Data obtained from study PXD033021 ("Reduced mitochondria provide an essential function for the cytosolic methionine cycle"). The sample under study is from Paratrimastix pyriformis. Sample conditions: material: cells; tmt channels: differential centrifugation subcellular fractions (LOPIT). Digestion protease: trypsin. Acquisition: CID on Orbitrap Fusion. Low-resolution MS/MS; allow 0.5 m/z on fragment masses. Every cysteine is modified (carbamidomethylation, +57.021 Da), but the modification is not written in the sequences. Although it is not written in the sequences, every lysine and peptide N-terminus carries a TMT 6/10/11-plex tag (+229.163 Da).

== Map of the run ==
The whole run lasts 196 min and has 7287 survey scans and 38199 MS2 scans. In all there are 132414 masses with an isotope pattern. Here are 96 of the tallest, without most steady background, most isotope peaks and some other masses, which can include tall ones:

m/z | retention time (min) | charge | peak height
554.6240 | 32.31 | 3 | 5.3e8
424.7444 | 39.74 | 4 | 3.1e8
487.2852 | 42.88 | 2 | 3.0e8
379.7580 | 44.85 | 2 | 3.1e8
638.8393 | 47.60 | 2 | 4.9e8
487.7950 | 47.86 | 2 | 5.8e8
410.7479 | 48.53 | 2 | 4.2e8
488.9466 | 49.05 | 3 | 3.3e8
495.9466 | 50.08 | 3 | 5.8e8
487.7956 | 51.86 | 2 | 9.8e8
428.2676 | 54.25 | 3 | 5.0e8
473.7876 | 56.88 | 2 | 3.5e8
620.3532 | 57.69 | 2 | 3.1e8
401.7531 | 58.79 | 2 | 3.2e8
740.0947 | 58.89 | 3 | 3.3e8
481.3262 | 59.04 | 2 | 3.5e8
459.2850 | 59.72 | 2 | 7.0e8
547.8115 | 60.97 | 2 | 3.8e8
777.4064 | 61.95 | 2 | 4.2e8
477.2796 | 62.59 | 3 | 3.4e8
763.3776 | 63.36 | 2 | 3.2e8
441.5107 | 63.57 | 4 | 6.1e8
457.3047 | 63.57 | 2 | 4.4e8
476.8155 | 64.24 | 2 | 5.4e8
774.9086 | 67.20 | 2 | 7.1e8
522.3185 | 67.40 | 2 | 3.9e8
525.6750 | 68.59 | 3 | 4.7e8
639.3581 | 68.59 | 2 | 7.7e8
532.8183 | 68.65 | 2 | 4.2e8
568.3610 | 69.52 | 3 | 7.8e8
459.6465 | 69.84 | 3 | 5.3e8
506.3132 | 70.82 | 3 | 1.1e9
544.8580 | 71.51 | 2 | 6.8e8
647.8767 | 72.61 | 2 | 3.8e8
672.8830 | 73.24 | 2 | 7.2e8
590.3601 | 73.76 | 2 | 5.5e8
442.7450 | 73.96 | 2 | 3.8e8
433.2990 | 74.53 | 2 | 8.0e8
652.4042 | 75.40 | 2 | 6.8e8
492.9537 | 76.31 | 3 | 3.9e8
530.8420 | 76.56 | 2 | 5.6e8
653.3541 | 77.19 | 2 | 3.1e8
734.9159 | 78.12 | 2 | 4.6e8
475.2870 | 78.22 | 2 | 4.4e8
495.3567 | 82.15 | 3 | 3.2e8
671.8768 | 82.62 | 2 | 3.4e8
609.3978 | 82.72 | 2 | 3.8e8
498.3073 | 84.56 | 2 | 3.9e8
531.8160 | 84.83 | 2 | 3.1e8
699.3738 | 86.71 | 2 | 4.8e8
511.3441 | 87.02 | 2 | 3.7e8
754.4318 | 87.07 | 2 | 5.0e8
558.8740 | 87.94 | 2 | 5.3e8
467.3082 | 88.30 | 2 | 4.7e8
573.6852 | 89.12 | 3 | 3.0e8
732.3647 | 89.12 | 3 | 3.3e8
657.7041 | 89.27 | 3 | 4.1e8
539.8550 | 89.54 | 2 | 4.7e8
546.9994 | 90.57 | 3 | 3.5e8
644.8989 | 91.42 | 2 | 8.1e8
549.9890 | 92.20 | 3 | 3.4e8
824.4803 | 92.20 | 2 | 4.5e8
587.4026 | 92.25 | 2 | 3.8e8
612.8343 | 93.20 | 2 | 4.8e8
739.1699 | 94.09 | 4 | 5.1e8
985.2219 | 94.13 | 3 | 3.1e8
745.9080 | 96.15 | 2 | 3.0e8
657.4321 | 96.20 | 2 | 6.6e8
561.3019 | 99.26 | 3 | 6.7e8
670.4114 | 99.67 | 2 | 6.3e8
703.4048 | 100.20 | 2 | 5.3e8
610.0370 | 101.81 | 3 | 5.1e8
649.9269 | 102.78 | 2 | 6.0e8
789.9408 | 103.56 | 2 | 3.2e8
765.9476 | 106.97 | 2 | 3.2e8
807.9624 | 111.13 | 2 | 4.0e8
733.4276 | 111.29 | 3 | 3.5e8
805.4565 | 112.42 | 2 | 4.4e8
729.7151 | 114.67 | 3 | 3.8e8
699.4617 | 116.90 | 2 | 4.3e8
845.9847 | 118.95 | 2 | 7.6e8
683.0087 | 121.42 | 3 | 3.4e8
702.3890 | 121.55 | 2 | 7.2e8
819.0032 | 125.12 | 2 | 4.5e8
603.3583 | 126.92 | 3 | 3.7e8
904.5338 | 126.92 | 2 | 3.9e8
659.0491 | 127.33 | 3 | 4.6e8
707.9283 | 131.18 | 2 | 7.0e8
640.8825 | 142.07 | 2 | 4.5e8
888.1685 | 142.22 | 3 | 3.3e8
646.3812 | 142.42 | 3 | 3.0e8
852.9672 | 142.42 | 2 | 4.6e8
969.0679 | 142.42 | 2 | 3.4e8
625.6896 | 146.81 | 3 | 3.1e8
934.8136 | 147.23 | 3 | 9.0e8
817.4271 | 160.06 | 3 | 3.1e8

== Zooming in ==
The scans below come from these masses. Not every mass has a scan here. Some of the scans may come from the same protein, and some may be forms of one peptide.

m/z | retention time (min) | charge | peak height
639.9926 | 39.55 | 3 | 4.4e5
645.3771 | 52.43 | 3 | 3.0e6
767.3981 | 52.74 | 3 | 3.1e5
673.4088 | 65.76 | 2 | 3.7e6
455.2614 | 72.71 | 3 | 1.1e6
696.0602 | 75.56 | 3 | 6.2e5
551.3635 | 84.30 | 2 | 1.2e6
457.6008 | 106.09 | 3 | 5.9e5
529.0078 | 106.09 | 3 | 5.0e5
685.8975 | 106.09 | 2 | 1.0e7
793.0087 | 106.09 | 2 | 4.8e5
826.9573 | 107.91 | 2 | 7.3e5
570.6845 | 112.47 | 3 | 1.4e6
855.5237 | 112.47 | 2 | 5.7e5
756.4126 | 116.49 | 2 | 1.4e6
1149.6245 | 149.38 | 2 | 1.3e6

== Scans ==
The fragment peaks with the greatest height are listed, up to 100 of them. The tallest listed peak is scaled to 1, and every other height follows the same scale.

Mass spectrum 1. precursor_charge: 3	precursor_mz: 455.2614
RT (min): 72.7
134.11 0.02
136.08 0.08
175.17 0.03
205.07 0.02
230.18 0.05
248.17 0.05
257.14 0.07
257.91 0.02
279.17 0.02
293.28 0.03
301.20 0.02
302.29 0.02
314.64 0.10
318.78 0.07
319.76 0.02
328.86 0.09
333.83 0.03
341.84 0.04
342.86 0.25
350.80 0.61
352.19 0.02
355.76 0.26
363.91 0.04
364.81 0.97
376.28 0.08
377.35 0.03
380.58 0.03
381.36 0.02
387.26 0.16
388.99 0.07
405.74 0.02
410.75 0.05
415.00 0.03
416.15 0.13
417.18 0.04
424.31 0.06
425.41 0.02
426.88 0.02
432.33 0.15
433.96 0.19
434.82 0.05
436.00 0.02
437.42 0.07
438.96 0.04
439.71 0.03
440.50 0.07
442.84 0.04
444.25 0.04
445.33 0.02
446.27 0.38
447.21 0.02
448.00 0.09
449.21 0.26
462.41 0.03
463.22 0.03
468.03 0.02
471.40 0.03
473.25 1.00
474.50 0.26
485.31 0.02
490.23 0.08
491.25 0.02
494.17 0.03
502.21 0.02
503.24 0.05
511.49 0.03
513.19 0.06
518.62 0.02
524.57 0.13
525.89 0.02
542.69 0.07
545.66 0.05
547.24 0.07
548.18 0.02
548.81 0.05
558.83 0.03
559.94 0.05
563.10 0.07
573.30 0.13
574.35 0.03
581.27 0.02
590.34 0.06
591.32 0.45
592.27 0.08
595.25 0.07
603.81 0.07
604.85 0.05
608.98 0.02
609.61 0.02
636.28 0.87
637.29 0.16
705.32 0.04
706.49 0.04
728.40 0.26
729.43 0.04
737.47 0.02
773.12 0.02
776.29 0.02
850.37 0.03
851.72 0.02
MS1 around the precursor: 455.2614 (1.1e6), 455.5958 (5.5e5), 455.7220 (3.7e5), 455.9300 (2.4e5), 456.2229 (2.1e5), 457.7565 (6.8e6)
Sequence: LFTHYGGIAR
Confidence: 0.99
Source protein: Uncharacterized protein (PAPYR_7754, A0ABQ8UJF6)
What each peak is: y5 at 473.25, b4++ at 364.81, y6 at 636.28, b3 at 591.32, b5++ at 446.27, b4 at 728.40, b6++ at 474.50, parent-H2O+++ at 449.21, y7++ at 387.26, y6 iso1 at 637.29, b3-H2O at 573.30, y4 at 416.15, b3 iso1 at 592.27, b2 at 490.23, immonium Y at 136.08, y4 iso1 at 417.18, b4 iso1 at 729.43, b3-H2O iso1 at 574.35, b2 iso1 at 491.25

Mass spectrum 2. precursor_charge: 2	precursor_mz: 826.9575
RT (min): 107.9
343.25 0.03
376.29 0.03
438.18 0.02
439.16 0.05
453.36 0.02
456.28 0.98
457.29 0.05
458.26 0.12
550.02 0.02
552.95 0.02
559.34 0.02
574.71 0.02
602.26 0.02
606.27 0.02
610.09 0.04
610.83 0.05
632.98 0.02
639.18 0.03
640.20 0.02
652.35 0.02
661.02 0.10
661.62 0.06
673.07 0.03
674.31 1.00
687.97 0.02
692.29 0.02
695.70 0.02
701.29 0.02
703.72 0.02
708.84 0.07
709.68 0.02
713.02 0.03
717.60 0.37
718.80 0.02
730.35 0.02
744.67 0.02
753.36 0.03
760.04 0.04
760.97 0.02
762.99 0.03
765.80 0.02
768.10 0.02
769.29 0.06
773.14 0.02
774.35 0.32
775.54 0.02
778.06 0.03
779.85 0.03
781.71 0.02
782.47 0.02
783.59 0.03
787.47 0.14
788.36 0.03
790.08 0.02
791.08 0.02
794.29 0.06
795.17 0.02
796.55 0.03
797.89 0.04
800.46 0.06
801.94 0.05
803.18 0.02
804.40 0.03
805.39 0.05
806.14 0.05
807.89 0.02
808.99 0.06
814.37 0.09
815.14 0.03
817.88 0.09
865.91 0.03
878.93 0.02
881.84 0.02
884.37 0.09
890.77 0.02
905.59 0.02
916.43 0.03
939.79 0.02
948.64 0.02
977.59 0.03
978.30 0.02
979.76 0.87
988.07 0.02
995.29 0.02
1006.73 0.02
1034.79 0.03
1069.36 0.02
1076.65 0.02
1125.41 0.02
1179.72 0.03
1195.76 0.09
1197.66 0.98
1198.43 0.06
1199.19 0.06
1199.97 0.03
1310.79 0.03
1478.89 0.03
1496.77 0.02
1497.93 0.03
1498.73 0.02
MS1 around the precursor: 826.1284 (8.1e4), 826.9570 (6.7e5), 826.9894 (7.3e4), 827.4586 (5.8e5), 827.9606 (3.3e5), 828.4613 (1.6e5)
Sequence: LDTDPLPTDPALR
Confidence: 0.99
Source protein: Uncharacterized protein (PAPYR_4654, A0ABQ8UJF4)
What each peak is: b4 at 674.31, b9 at 1197.66, y4 at 456.28, y9 at 979.76, b2 at 458.26, b6 at 884.37, y11 at 1195.76, parent-H2O++ at 817.88, y7 at 769.29, y4-NH3 at 439.16, y4 iso1 at 457.29, b12 at 1478.89, b5-H2O at 753.36, b1 at 343.25, b9-H2O at 1179.72, y12 at 1310.79, b3 at 559.34, y4-H2O at 438.18, y10-H2O at 1076.65

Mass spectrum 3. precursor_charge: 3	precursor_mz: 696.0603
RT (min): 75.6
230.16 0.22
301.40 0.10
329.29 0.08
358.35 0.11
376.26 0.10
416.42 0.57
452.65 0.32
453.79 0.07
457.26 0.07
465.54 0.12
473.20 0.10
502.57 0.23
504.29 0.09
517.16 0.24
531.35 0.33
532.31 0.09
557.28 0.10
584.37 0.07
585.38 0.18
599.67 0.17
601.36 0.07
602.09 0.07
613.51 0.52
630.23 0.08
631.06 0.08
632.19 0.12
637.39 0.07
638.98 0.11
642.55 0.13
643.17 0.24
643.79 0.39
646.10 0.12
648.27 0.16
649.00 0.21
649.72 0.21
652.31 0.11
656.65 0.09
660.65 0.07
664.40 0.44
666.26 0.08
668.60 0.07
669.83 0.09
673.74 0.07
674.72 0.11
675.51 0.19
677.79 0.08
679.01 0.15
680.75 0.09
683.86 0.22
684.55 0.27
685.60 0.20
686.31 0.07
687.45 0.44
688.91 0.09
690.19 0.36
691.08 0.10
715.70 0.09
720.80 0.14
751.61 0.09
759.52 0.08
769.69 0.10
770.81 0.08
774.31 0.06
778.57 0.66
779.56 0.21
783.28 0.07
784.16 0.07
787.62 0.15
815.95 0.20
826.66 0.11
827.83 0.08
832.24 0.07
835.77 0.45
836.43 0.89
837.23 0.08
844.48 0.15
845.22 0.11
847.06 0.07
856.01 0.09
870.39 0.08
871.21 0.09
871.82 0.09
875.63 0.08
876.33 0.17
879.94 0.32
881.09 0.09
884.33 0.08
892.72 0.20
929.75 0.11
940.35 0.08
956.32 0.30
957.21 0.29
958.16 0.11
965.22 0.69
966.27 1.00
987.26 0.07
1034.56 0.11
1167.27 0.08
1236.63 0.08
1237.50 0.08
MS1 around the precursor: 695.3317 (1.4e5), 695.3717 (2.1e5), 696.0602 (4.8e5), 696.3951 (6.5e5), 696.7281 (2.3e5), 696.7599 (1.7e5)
Sequence: VQQLQQEKDDLQR
Confidence: 0.99
Source protein: Uncharacterized protein (PAPYR_10168, A0ABQ8U6M2)
What each peak is: b10++ at 836.43, b9++ at 778.57, y3 at 416.42, parent-H2O+++ at 690.19, y4 at 531.35, y12++ at 879.94, y6++ at 502.57, b11++ at 892.72, b3 at 585.38, b8++ at 720.80, a3 at 557.28, y10++ at 751.61, y4 iso1 at 532.31, b1 at 329.29, y8++ at 631.06, b2 at 457.26

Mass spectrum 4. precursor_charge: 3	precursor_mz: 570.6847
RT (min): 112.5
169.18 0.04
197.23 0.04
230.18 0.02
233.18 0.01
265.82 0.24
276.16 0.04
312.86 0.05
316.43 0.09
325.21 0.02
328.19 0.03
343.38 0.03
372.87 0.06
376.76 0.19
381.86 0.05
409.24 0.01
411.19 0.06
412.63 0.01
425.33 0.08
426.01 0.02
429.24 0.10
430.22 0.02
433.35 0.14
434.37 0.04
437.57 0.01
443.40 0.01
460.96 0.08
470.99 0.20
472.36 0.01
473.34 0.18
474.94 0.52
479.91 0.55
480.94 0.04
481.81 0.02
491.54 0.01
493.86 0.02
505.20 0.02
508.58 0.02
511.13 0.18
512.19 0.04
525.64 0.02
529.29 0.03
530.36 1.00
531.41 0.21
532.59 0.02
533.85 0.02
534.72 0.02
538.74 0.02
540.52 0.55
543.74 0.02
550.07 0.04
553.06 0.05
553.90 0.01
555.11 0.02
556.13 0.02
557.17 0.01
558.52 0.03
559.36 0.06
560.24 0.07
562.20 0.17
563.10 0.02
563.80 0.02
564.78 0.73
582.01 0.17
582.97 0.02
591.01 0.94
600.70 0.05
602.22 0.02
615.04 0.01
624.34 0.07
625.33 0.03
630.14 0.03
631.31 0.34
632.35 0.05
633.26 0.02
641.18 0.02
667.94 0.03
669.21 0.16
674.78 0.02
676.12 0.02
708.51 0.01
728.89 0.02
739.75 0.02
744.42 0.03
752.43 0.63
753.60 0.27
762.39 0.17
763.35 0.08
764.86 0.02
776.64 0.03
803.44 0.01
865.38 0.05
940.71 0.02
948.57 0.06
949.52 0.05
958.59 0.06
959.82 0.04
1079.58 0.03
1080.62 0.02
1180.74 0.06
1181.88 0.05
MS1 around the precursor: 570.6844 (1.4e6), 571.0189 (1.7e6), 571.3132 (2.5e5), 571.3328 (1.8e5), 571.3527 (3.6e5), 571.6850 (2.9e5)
Sequence: LPAIQPVMTPGK
Confidence: 0.99
Source protein: ALA-interacting subunit 1 (PAPYR_4761, A0ABQ8UKA3)
What each peak is: y3 at 530.36, b9++ at 591.01, parent-H2O+++ at 564.78, b5 at 752.43, y7++ at 479.91, b8++ at 540.52, b7++ at 474.94, y4 at 631.31, b5 iso1 at 753.60, y3++ at 265.82, y3 iso1 at 531.41, y7-H2O++ at 470.99, b5++ at 376.76, b3 at 511.13, b9-H2O++ at 582.01, y5 at 762.39, y2 at 433.35, y4++ at 316.43, y5 iso1 at 763.35, b6++ at 425.33, b4 at 624.34, y7 at 958.59, b9 at 1180.74, b7 at 948.57, y4 iso1 at 632.35, b9 iso1 at 1181.88, b3 iso1 at 512.19, y2 iso1 at 434.37, b8 at 1079.58, b1 at 343.38, b11++ at 667.94, b4 iso1 at 625.33, y5-H2O at 744.42, y8++ at 543.74, b8 iso1 at 1080.62

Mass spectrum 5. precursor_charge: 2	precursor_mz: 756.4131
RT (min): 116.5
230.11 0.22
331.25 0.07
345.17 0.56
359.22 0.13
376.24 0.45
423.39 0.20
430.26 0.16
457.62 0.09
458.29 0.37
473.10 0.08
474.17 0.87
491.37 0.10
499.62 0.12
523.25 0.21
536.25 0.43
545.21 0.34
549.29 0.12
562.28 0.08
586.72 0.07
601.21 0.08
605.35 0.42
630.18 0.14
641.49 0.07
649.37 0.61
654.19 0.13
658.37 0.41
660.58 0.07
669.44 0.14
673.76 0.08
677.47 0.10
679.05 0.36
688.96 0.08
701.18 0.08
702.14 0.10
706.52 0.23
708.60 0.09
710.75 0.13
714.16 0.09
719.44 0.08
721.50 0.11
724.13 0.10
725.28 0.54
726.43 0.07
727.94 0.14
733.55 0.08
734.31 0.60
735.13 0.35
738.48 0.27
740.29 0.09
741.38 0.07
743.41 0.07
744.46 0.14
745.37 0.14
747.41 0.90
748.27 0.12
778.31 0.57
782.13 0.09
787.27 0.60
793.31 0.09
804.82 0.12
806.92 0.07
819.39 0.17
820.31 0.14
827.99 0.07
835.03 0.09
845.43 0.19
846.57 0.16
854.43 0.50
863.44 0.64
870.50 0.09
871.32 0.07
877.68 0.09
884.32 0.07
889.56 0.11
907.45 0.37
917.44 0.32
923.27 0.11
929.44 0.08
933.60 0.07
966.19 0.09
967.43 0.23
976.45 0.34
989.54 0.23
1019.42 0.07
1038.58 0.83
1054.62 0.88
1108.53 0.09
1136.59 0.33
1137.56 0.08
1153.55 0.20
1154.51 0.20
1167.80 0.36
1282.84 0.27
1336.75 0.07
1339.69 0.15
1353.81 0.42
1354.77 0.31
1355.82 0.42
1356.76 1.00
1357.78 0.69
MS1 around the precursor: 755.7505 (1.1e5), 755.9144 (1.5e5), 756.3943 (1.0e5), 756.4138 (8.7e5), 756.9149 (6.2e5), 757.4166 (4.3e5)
Sequence: DIFEELCK
Confidence: 0.99
Source protein: Uncharacterized protein (PAPYR_9780, A0ABQ8UCD9)
What each peak is: parent-H2O++ at 747.41, y6 at 1054.62, b5 at 863.44, y3 at 649.37, b4 at 734.31, y4 at 778.31, b1 at 345.17, y1 at 376.24, y2 at 536.25, b3 at 605.35, b2 at 458.29, y5 at 907.45, y7 at 1167.80, b4 iso1 at 735.13, b6 at 976.45, b7 at 1136.59, b5-H2O at 845.43, a2 at 430.26, y1-NH3 at 359.22, a7 at 1108.53, b7 iso1 at 1137.56

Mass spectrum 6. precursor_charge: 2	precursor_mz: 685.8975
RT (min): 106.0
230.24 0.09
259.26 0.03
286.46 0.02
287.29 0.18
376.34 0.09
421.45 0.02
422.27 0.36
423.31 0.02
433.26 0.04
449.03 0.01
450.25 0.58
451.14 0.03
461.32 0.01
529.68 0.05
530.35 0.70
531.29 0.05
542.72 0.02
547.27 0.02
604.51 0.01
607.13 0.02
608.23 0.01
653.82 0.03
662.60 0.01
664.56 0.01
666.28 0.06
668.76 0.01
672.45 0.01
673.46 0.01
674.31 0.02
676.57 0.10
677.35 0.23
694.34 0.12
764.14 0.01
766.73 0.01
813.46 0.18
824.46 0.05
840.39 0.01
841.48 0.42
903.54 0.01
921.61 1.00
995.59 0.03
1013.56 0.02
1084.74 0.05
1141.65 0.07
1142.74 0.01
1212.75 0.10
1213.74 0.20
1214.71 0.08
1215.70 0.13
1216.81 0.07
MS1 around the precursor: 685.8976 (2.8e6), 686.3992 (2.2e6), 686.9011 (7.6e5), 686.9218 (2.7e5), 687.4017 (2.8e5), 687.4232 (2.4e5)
Sequence: GYPFFPGK
Confidence: 0.99
Source protein: Radial spoke head protein 4 A (PAPYR_10039, A0ABQ8U6T1)
What each peak is: y6 at 921.61, y3 at 530.35, b2 at 450.25, b5 at 841.48, a2 at 422.27, a5 at 813.46, b1 at 287.29, b4 at 694.34, y1 at 376.34, y7 at 1084.74, y5 at 824.46, y3 iso1 at 531.29, y2 at 433.26, b2 iso1 at 451.14, a1 at 259.26, b7 at 995.59, b3 at 547.27

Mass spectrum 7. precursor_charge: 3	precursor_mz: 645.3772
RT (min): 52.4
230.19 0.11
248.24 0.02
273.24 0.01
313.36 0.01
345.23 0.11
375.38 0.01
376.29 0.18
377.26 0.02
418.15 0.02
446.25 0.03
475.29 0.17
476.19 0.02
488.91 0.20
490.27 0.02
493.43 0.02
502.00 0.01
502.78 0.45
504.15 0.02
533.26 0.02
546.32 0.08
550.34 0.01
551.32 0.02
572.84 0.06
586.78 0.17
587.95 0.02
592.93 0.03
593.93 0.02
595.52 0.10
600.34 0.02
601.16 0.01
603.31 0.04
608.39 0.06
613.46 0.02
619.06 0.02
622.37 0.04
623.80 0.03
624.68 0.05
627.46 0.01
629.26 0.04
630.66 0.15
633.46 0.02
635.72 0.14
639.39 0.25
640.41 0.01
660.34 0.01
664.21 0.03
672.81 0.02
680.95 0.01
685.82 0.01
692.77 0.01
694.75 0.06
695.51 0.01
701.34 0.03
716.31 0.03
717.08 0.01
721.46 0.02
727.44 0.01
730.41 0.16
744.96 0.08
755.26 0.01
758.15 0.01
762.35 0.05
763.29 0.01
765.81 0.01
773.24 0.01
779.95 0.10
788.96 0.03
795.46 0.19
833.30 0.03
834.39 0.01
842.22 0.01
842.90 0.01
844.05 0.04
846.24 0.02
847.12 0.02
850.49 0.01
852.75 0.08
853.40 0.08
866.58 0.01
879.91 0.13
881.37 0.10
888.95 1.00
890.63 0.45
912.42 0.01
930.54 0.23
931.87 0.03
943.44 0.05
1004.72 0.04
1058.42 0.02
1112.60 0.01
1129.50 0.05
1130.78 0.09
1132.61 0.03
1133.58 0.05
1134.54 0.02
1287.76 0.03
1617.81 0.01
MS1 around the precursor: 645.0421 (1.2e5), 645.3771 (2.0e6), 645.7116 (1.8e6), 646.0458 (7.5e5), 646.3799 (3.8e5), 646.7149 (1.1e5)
Sequence: DTSNKPADTAVK
Confidence: 0.99
Source protein: ALA-interacting subunit 1 (PAPYR_4761, A0ABQ8UKA3)
What each peak is: b5++ at 502.78, parent-H2O+++ at 639.39, y7 at 930.54, y11++ at 795.46, y1 at 376.29, b7++ at 586.78, y2 at 475.29, b10++ at 730.41, b1 at 345.23, b11++ at 779.95, y10++ at 744.96, y3 at 546.32, b9++ at 694.75, y5 at 762.35, b4-H2O at 629.26, b5 at 1004.72, b2 at 446.25, y9++ at 701.34, b6++ at 551.32, b3 at 533.26, b10-H2O++ at 721.46, a2 at 418.15, y2 iso1 at 476.19, y1 iso1 at 377.26, y5 iso1 at 763.29

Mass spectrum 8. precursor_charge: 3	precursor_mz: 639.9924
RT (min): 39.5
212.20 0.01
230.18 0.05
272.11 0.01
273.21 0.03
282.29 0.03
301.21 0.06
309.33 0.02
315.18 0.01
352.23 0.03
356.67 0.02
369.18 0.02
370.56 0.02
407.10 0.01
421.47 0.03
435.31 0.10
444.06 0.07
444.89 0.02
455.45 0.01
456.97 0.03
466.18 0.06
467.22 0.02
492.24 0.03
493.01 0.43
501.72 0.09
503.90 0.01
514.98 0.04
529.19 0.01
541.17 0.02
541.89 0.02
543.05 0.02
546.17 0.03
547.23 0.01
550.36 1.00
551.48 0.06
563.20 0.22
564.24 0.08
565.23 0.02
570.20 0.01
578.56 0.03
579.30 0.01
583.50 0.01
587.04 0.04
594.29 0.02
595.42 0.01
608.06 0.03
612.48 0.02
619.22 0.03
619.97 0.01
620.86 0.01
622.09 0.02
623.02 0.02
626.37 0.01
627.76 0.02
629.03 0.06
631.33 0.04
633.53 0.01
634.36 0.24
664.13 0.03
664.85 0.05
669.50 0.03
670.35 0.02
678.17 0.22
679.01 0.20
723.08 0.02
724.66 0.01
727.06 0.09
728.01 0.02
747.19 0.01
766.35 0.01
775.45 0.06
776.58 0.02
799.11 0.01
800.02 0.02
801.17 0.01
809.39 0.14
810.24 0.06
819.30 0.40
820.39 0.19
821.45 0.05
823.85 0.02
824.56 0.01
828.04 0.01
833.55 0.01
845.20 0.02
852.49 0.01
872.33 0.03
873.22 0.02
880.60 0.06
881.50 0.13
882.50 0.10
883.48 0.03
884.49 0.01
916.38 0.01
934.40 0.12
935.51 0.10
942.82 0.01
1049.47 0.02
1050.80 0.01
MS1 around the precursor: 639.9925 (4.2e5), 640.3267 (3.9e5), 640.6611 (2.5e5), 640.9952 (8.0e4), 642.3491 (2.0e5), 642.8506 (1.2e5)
Sequence: APGREEDDGQAPPPPR
Confidence: 0.99
Source protein: Myb-like domain-containing protein (PAPYR_10177, A0ABQ8U6M1)
What each peak is: b8++ at 550.36, b7++ at 493.01, y8 at 819.30, y6 at 634.36, b11++ at 678.17, y5 at 563.20, y8 iso1 at 820.39, y15++ at 809.39, y9 at 934.40, b6++ at 435.31, b12++ at 727.06, y14-H2O+++ at 501.72, y5 iso1 at 564.24, b1 at 301.21, b13++ at 775.45, y4 at 466.18, a1 at 273.21, b15++ at 872.33, b4-NH3 at 594.29, y4 iso1 at 467.22, b4-NH3 iso1 at 595.42

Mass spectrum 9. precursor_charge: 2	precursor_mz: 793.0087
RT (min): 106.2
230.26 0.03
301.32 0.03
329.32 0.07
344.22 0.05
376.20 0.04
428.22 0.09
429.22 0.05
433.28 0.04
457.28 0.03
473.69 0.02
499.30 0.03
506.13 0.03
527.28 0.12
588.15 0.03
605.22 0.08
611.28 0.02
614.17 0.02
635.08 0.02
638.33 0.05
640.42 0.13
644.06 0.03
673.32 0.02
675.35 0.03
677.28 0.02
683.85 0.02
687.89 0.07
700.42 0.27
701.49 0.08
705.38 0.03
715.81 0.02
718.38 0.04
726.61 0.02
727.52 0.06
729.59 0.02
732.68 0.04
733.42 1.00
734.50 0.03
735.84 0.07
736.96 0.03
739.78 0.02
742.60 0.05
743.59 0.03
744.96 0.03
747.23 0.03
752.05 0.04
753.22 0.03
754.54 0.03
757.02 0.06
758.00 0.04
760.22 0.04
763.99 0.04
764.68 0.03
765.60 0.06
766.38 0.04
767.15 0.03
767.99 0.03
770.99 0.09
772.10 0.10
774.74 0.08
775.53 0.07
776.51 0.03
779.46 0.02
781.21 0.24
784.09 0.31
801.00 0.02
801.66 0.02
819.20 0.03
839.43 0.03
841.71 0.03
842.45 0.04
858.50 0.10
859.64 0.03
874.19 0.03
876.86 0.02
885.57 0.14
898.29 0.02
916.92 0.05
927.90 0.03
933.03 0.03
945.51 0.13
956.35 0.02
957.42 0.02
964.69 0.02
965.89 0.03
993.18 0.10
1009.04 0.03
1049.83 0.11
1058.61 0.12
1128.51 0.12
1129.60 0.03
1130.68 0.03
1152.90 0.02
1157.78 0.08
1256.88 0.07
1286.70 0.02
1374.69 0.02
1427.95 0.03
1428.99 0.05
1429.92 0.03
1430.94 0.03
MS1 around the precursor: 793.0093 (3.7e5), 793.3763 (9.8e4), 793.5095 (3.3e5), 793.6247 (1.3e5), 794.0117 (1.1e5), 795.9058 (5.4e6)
Sequence: VVVLSGTPGIGK
Confidence: 0.99
Source protein: Uncharacterized protein (PAPYR_7754, A0ABQ8UJF6)
What each peak is: parent-H2O++ at 784.09, y5 at 700.42, b7 at 885.57, b4 at 640.42, y8 at 945.51, y9 at 1058.61, b3 at 527.28, y7 at 858.50, b2 at 428.22, y5 iso1 at 701.49, b1 at 329.32, b5 at 727.52, y1 at 376.20, y2 at 433.28, a3 at 499.30, y7 iso1 at 859.64

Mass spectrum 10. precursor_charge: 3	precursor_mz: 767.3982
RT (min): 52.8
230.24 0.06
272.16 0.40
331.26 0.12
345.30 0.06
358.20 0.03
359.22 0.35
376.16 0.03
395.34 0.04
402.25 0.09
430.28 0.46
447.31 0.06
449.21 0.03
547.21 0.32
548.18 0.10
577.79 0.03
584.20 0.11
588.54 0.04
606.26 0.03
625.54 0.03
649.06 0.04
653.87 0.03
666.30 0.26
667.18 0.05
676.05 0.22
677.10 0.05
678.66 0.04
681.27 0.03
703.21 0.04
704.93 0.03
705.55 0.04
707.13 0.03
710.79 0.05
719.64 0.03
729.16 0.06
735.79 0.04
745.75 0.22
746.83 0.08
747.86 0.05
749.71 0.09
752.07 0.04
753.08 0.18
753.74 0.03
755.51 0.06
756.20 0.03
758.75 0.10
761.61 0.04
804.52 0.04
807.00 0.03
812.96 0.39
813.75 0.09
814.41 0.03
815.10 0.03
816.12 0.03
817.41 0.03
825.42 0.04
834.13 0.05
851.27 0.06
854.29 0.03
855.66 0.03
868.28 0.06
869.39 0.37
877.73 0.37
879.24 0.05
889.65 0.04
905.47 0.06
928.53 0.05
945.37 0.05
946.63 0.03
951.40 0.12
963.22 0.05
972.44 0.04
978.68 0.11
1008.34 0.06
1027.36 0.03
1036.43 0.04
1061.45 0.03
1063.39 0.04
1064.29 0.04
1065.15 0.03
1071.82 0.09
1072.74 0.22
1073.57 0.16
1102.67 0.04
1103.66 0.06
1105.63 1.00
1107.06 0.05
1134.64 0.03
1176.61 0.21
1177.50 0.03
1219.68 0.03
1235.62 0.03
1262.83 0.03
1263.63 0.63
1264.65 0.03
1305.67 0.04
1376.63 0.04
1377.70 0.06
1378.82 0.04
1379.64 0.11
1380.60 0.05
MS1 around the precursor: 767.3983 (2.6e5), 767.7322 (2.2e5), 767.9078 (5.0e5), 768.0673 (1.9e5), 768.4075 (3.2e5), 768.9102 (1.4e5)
Sequence: DSDEPATPRPQATEEAK
Confidence: 0.80
Alternative assignments: something unlisted (0.20)
Source protein: Radial spoke head protein 4 A (PAPYR_10039, A0ABQ8U6T1), if the peptide is right
What each peak is: y2-NH3 at 430.28, y13++ at 812.96, y14++ at 877.73, y1-NH3 at 359.22, b3 at 547.21, b4 at 676.05, y16++ at 978.68, b3 iso1 at 548.18, b1 at 345.30, y2 at 447.31, b7 at 945.37, b4 iso1 at 677.10, y8 at 1102.67, y1 at 376.16

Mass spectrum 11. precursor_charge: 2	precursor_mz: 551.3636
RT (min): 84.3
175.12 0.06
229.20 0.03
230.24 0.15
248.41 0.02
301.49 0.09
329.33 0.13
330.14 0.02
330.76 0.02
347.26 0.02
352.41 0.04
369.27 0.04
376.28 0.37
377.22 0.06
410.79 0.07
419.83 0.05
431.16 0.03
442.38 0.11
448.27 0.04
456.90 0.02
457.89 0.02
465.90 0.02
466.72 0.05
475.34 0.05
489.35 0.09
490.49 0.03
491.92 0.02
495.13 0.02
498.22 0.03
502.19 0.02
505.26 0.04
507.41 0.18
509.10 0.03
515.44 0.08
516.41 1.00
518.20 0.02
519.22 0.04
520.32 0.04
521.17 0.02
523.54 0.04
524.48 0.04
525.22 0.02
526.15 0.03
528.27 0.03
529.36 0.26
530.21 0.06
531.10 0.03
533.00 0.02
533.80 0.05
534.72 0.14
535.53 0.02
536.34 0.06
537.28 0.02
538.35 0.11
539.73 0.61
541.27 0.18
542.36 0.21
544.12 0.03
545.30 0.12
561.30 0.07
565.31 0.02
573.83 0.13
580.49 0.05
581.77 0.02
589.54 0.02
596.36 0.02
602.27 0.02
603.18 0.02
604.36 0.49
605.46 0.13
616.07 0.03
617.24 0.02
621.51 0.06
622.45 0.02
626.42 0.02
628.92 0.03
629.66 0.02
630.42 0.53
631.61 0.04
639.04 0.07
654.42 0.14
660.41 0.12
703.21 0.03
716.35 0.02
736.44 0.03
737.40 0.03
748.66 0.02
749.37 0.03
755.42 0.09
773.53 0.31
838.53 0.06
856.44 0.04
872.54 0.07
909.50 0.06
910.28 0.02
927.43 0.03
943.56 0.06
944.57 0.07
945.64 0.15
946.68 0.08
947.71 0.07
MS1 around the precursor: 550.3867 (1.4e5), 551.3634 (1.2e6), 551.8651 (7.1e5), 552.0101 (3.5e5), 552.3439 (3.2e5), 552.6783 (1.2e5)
Sequence: VLVITTAR
Confidence: 0.99
Source protein: Uncharacterized protein (PAPYR_7754, A0ABQ8UJF6)
What each peak is: y7 at 773.53, parent-H2O++ at 542.36, b3 at 541.27, b4 at 654.42, b1 at 329.33, y6 at 660.41, b2 at 442.38, b5 or y7-H2O at 755.42, y5 at 561.30, y1 at 175.12, b7-H2O at 909.50, b6-H2O at 838.53, y4 at 448.27, b6 at 856.44, y3 at 347.26

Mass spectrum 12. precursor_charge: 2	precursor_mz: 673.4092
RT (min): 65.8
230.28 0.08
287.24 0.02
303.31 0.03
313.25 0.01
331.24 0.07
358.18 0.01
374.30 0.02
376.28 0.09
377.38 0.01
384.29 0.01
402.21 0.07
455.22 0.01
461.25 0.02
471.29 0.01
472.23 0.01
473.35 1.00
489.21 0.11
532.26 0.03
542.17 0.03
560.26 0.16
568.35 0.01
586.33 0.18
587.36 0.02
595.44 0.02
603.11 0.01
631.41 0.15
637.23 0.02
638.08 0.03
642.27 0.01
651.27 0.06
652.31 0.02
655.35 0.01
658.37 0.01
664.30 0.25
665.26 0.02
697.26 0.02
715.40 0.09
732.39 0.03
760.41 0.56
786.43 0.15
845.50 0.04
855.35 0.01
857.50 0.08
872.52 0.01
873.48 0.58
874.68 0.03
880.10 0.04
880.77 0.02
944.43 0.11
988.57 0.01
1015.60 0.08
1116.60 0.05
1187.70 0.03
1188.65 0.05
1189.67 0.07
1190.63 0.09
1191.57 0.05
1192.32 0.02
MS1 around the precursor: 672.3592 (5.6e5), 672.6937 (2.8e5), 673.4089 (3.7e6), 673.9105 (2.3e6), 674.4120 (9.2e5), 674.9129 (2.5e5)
Sequence: TASAAEIPK
Confidence: 0.99
Source protein: Uncharacterized protein (PAPYR_7754, A0ABQ8UJF6)
What each peak is: y2 at 473.35, b7 at 873.48, b6 at 760.41, parent-H2O++ at 664.30, y3 at 586.33, b4 at 560.26, b5 at 631.41, y5 at 786.43, y7 at 944.43, b3 at 489.21, y4 at 715.40, y1 at 376.28, y8 at 1015.60, y6 at 857.50, b1 at 331.24, b2 at 402.21, a7 at 845.50, a6 at 732.39, b4-H2O at 542.17, a4 at 532.26, a1 at 303.31, b7 iso1 at 874.68, y3 iso1 at 587.36, y1 iso1 at 377.38

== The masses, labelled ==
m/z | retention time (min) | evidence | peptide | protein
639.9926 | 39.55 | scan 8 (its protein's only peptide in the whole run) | APGREEDDGQAPPPPR | Myb-like domain-containing protein (A0ABQ8U6M1) (rests on one peptide)
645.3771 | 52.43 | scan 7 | DTSNKPADTAVK | ALA-interacting subunit 1 (A0ABQ8UKA3)
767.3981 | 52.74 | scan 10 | DSDEPATPRPQATEEAK (uncertain) | Radial spoke head protein 4 A (A0ABQ8U6T1), if the peptide is right
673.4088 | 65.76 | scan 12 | TASAAEIPK | Uncharacterized protein (A0ABQ8UJF6)
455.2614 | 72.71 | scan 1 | LFTHYGGIAR | Uncharacterized protein (A0ABQ8UJF6)
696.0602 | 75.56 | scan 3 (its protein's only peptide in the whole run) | VQQLQQEKDDLQR | Uncharacterized protein (A0ABQ8U6M2) (rests on one peptide)
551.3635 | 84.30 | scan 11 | VLVITTAR | Uncharacterized protein (A0ABQ8UJF6)
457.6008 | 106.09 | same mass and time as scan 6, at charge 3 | GYPFFPGK | Radial spoke head protein 4 A (A0ABQ8U6T1)
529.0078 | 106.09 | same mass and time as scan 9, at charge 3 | VVVLSGTPGIGK | Uncharacterized protein (A0ABQ8UJF6)
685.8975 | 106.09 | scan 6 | GYPFFPGK | Radial spoke head protein 4 A (A0ABQ8U6T1)
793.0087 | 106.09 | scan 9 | VVVLSGTPGIGK | Uncharacterized protein (A0ABQ8UJF6)
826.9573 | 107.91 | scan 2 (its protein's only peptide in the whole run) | LDTDPLPTDPALR | Uncharacterized protein (A0ABQ8UJF4) (rests on one peptide)
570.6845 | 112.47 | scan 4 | LPAIQPVMTPGK | ALA-interacting subunit 1 (A0ABQ8UKA3)
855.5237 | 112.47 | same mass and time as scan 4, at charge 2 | LPAIQPVMTPGK | ALA-interacting subunit 1 (A0ABQ8UKA3)
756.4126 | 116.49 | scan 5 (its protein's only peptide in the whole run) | DIFEELCK | Uncharacterized protein (A0ABQ8UCD9) (rests on one peptide)
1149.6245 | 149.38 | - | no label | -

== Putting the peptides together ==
- Scans 1, 9, 11 and 12: 4 peptides of Uncharacterized protein (PAPYR_7754, A0ABQ8UJF6). These scans cover residues 132-140, 218-229, 312-319 and 354-363 of its 647 residues.
- Scans 4 and 7: 2 peptides of ALA-interacting subunit 1 (PAPYR_4761, A0ABQ8UKA3). These scans cover residues 16-27 and 31-42 of its 340 residues.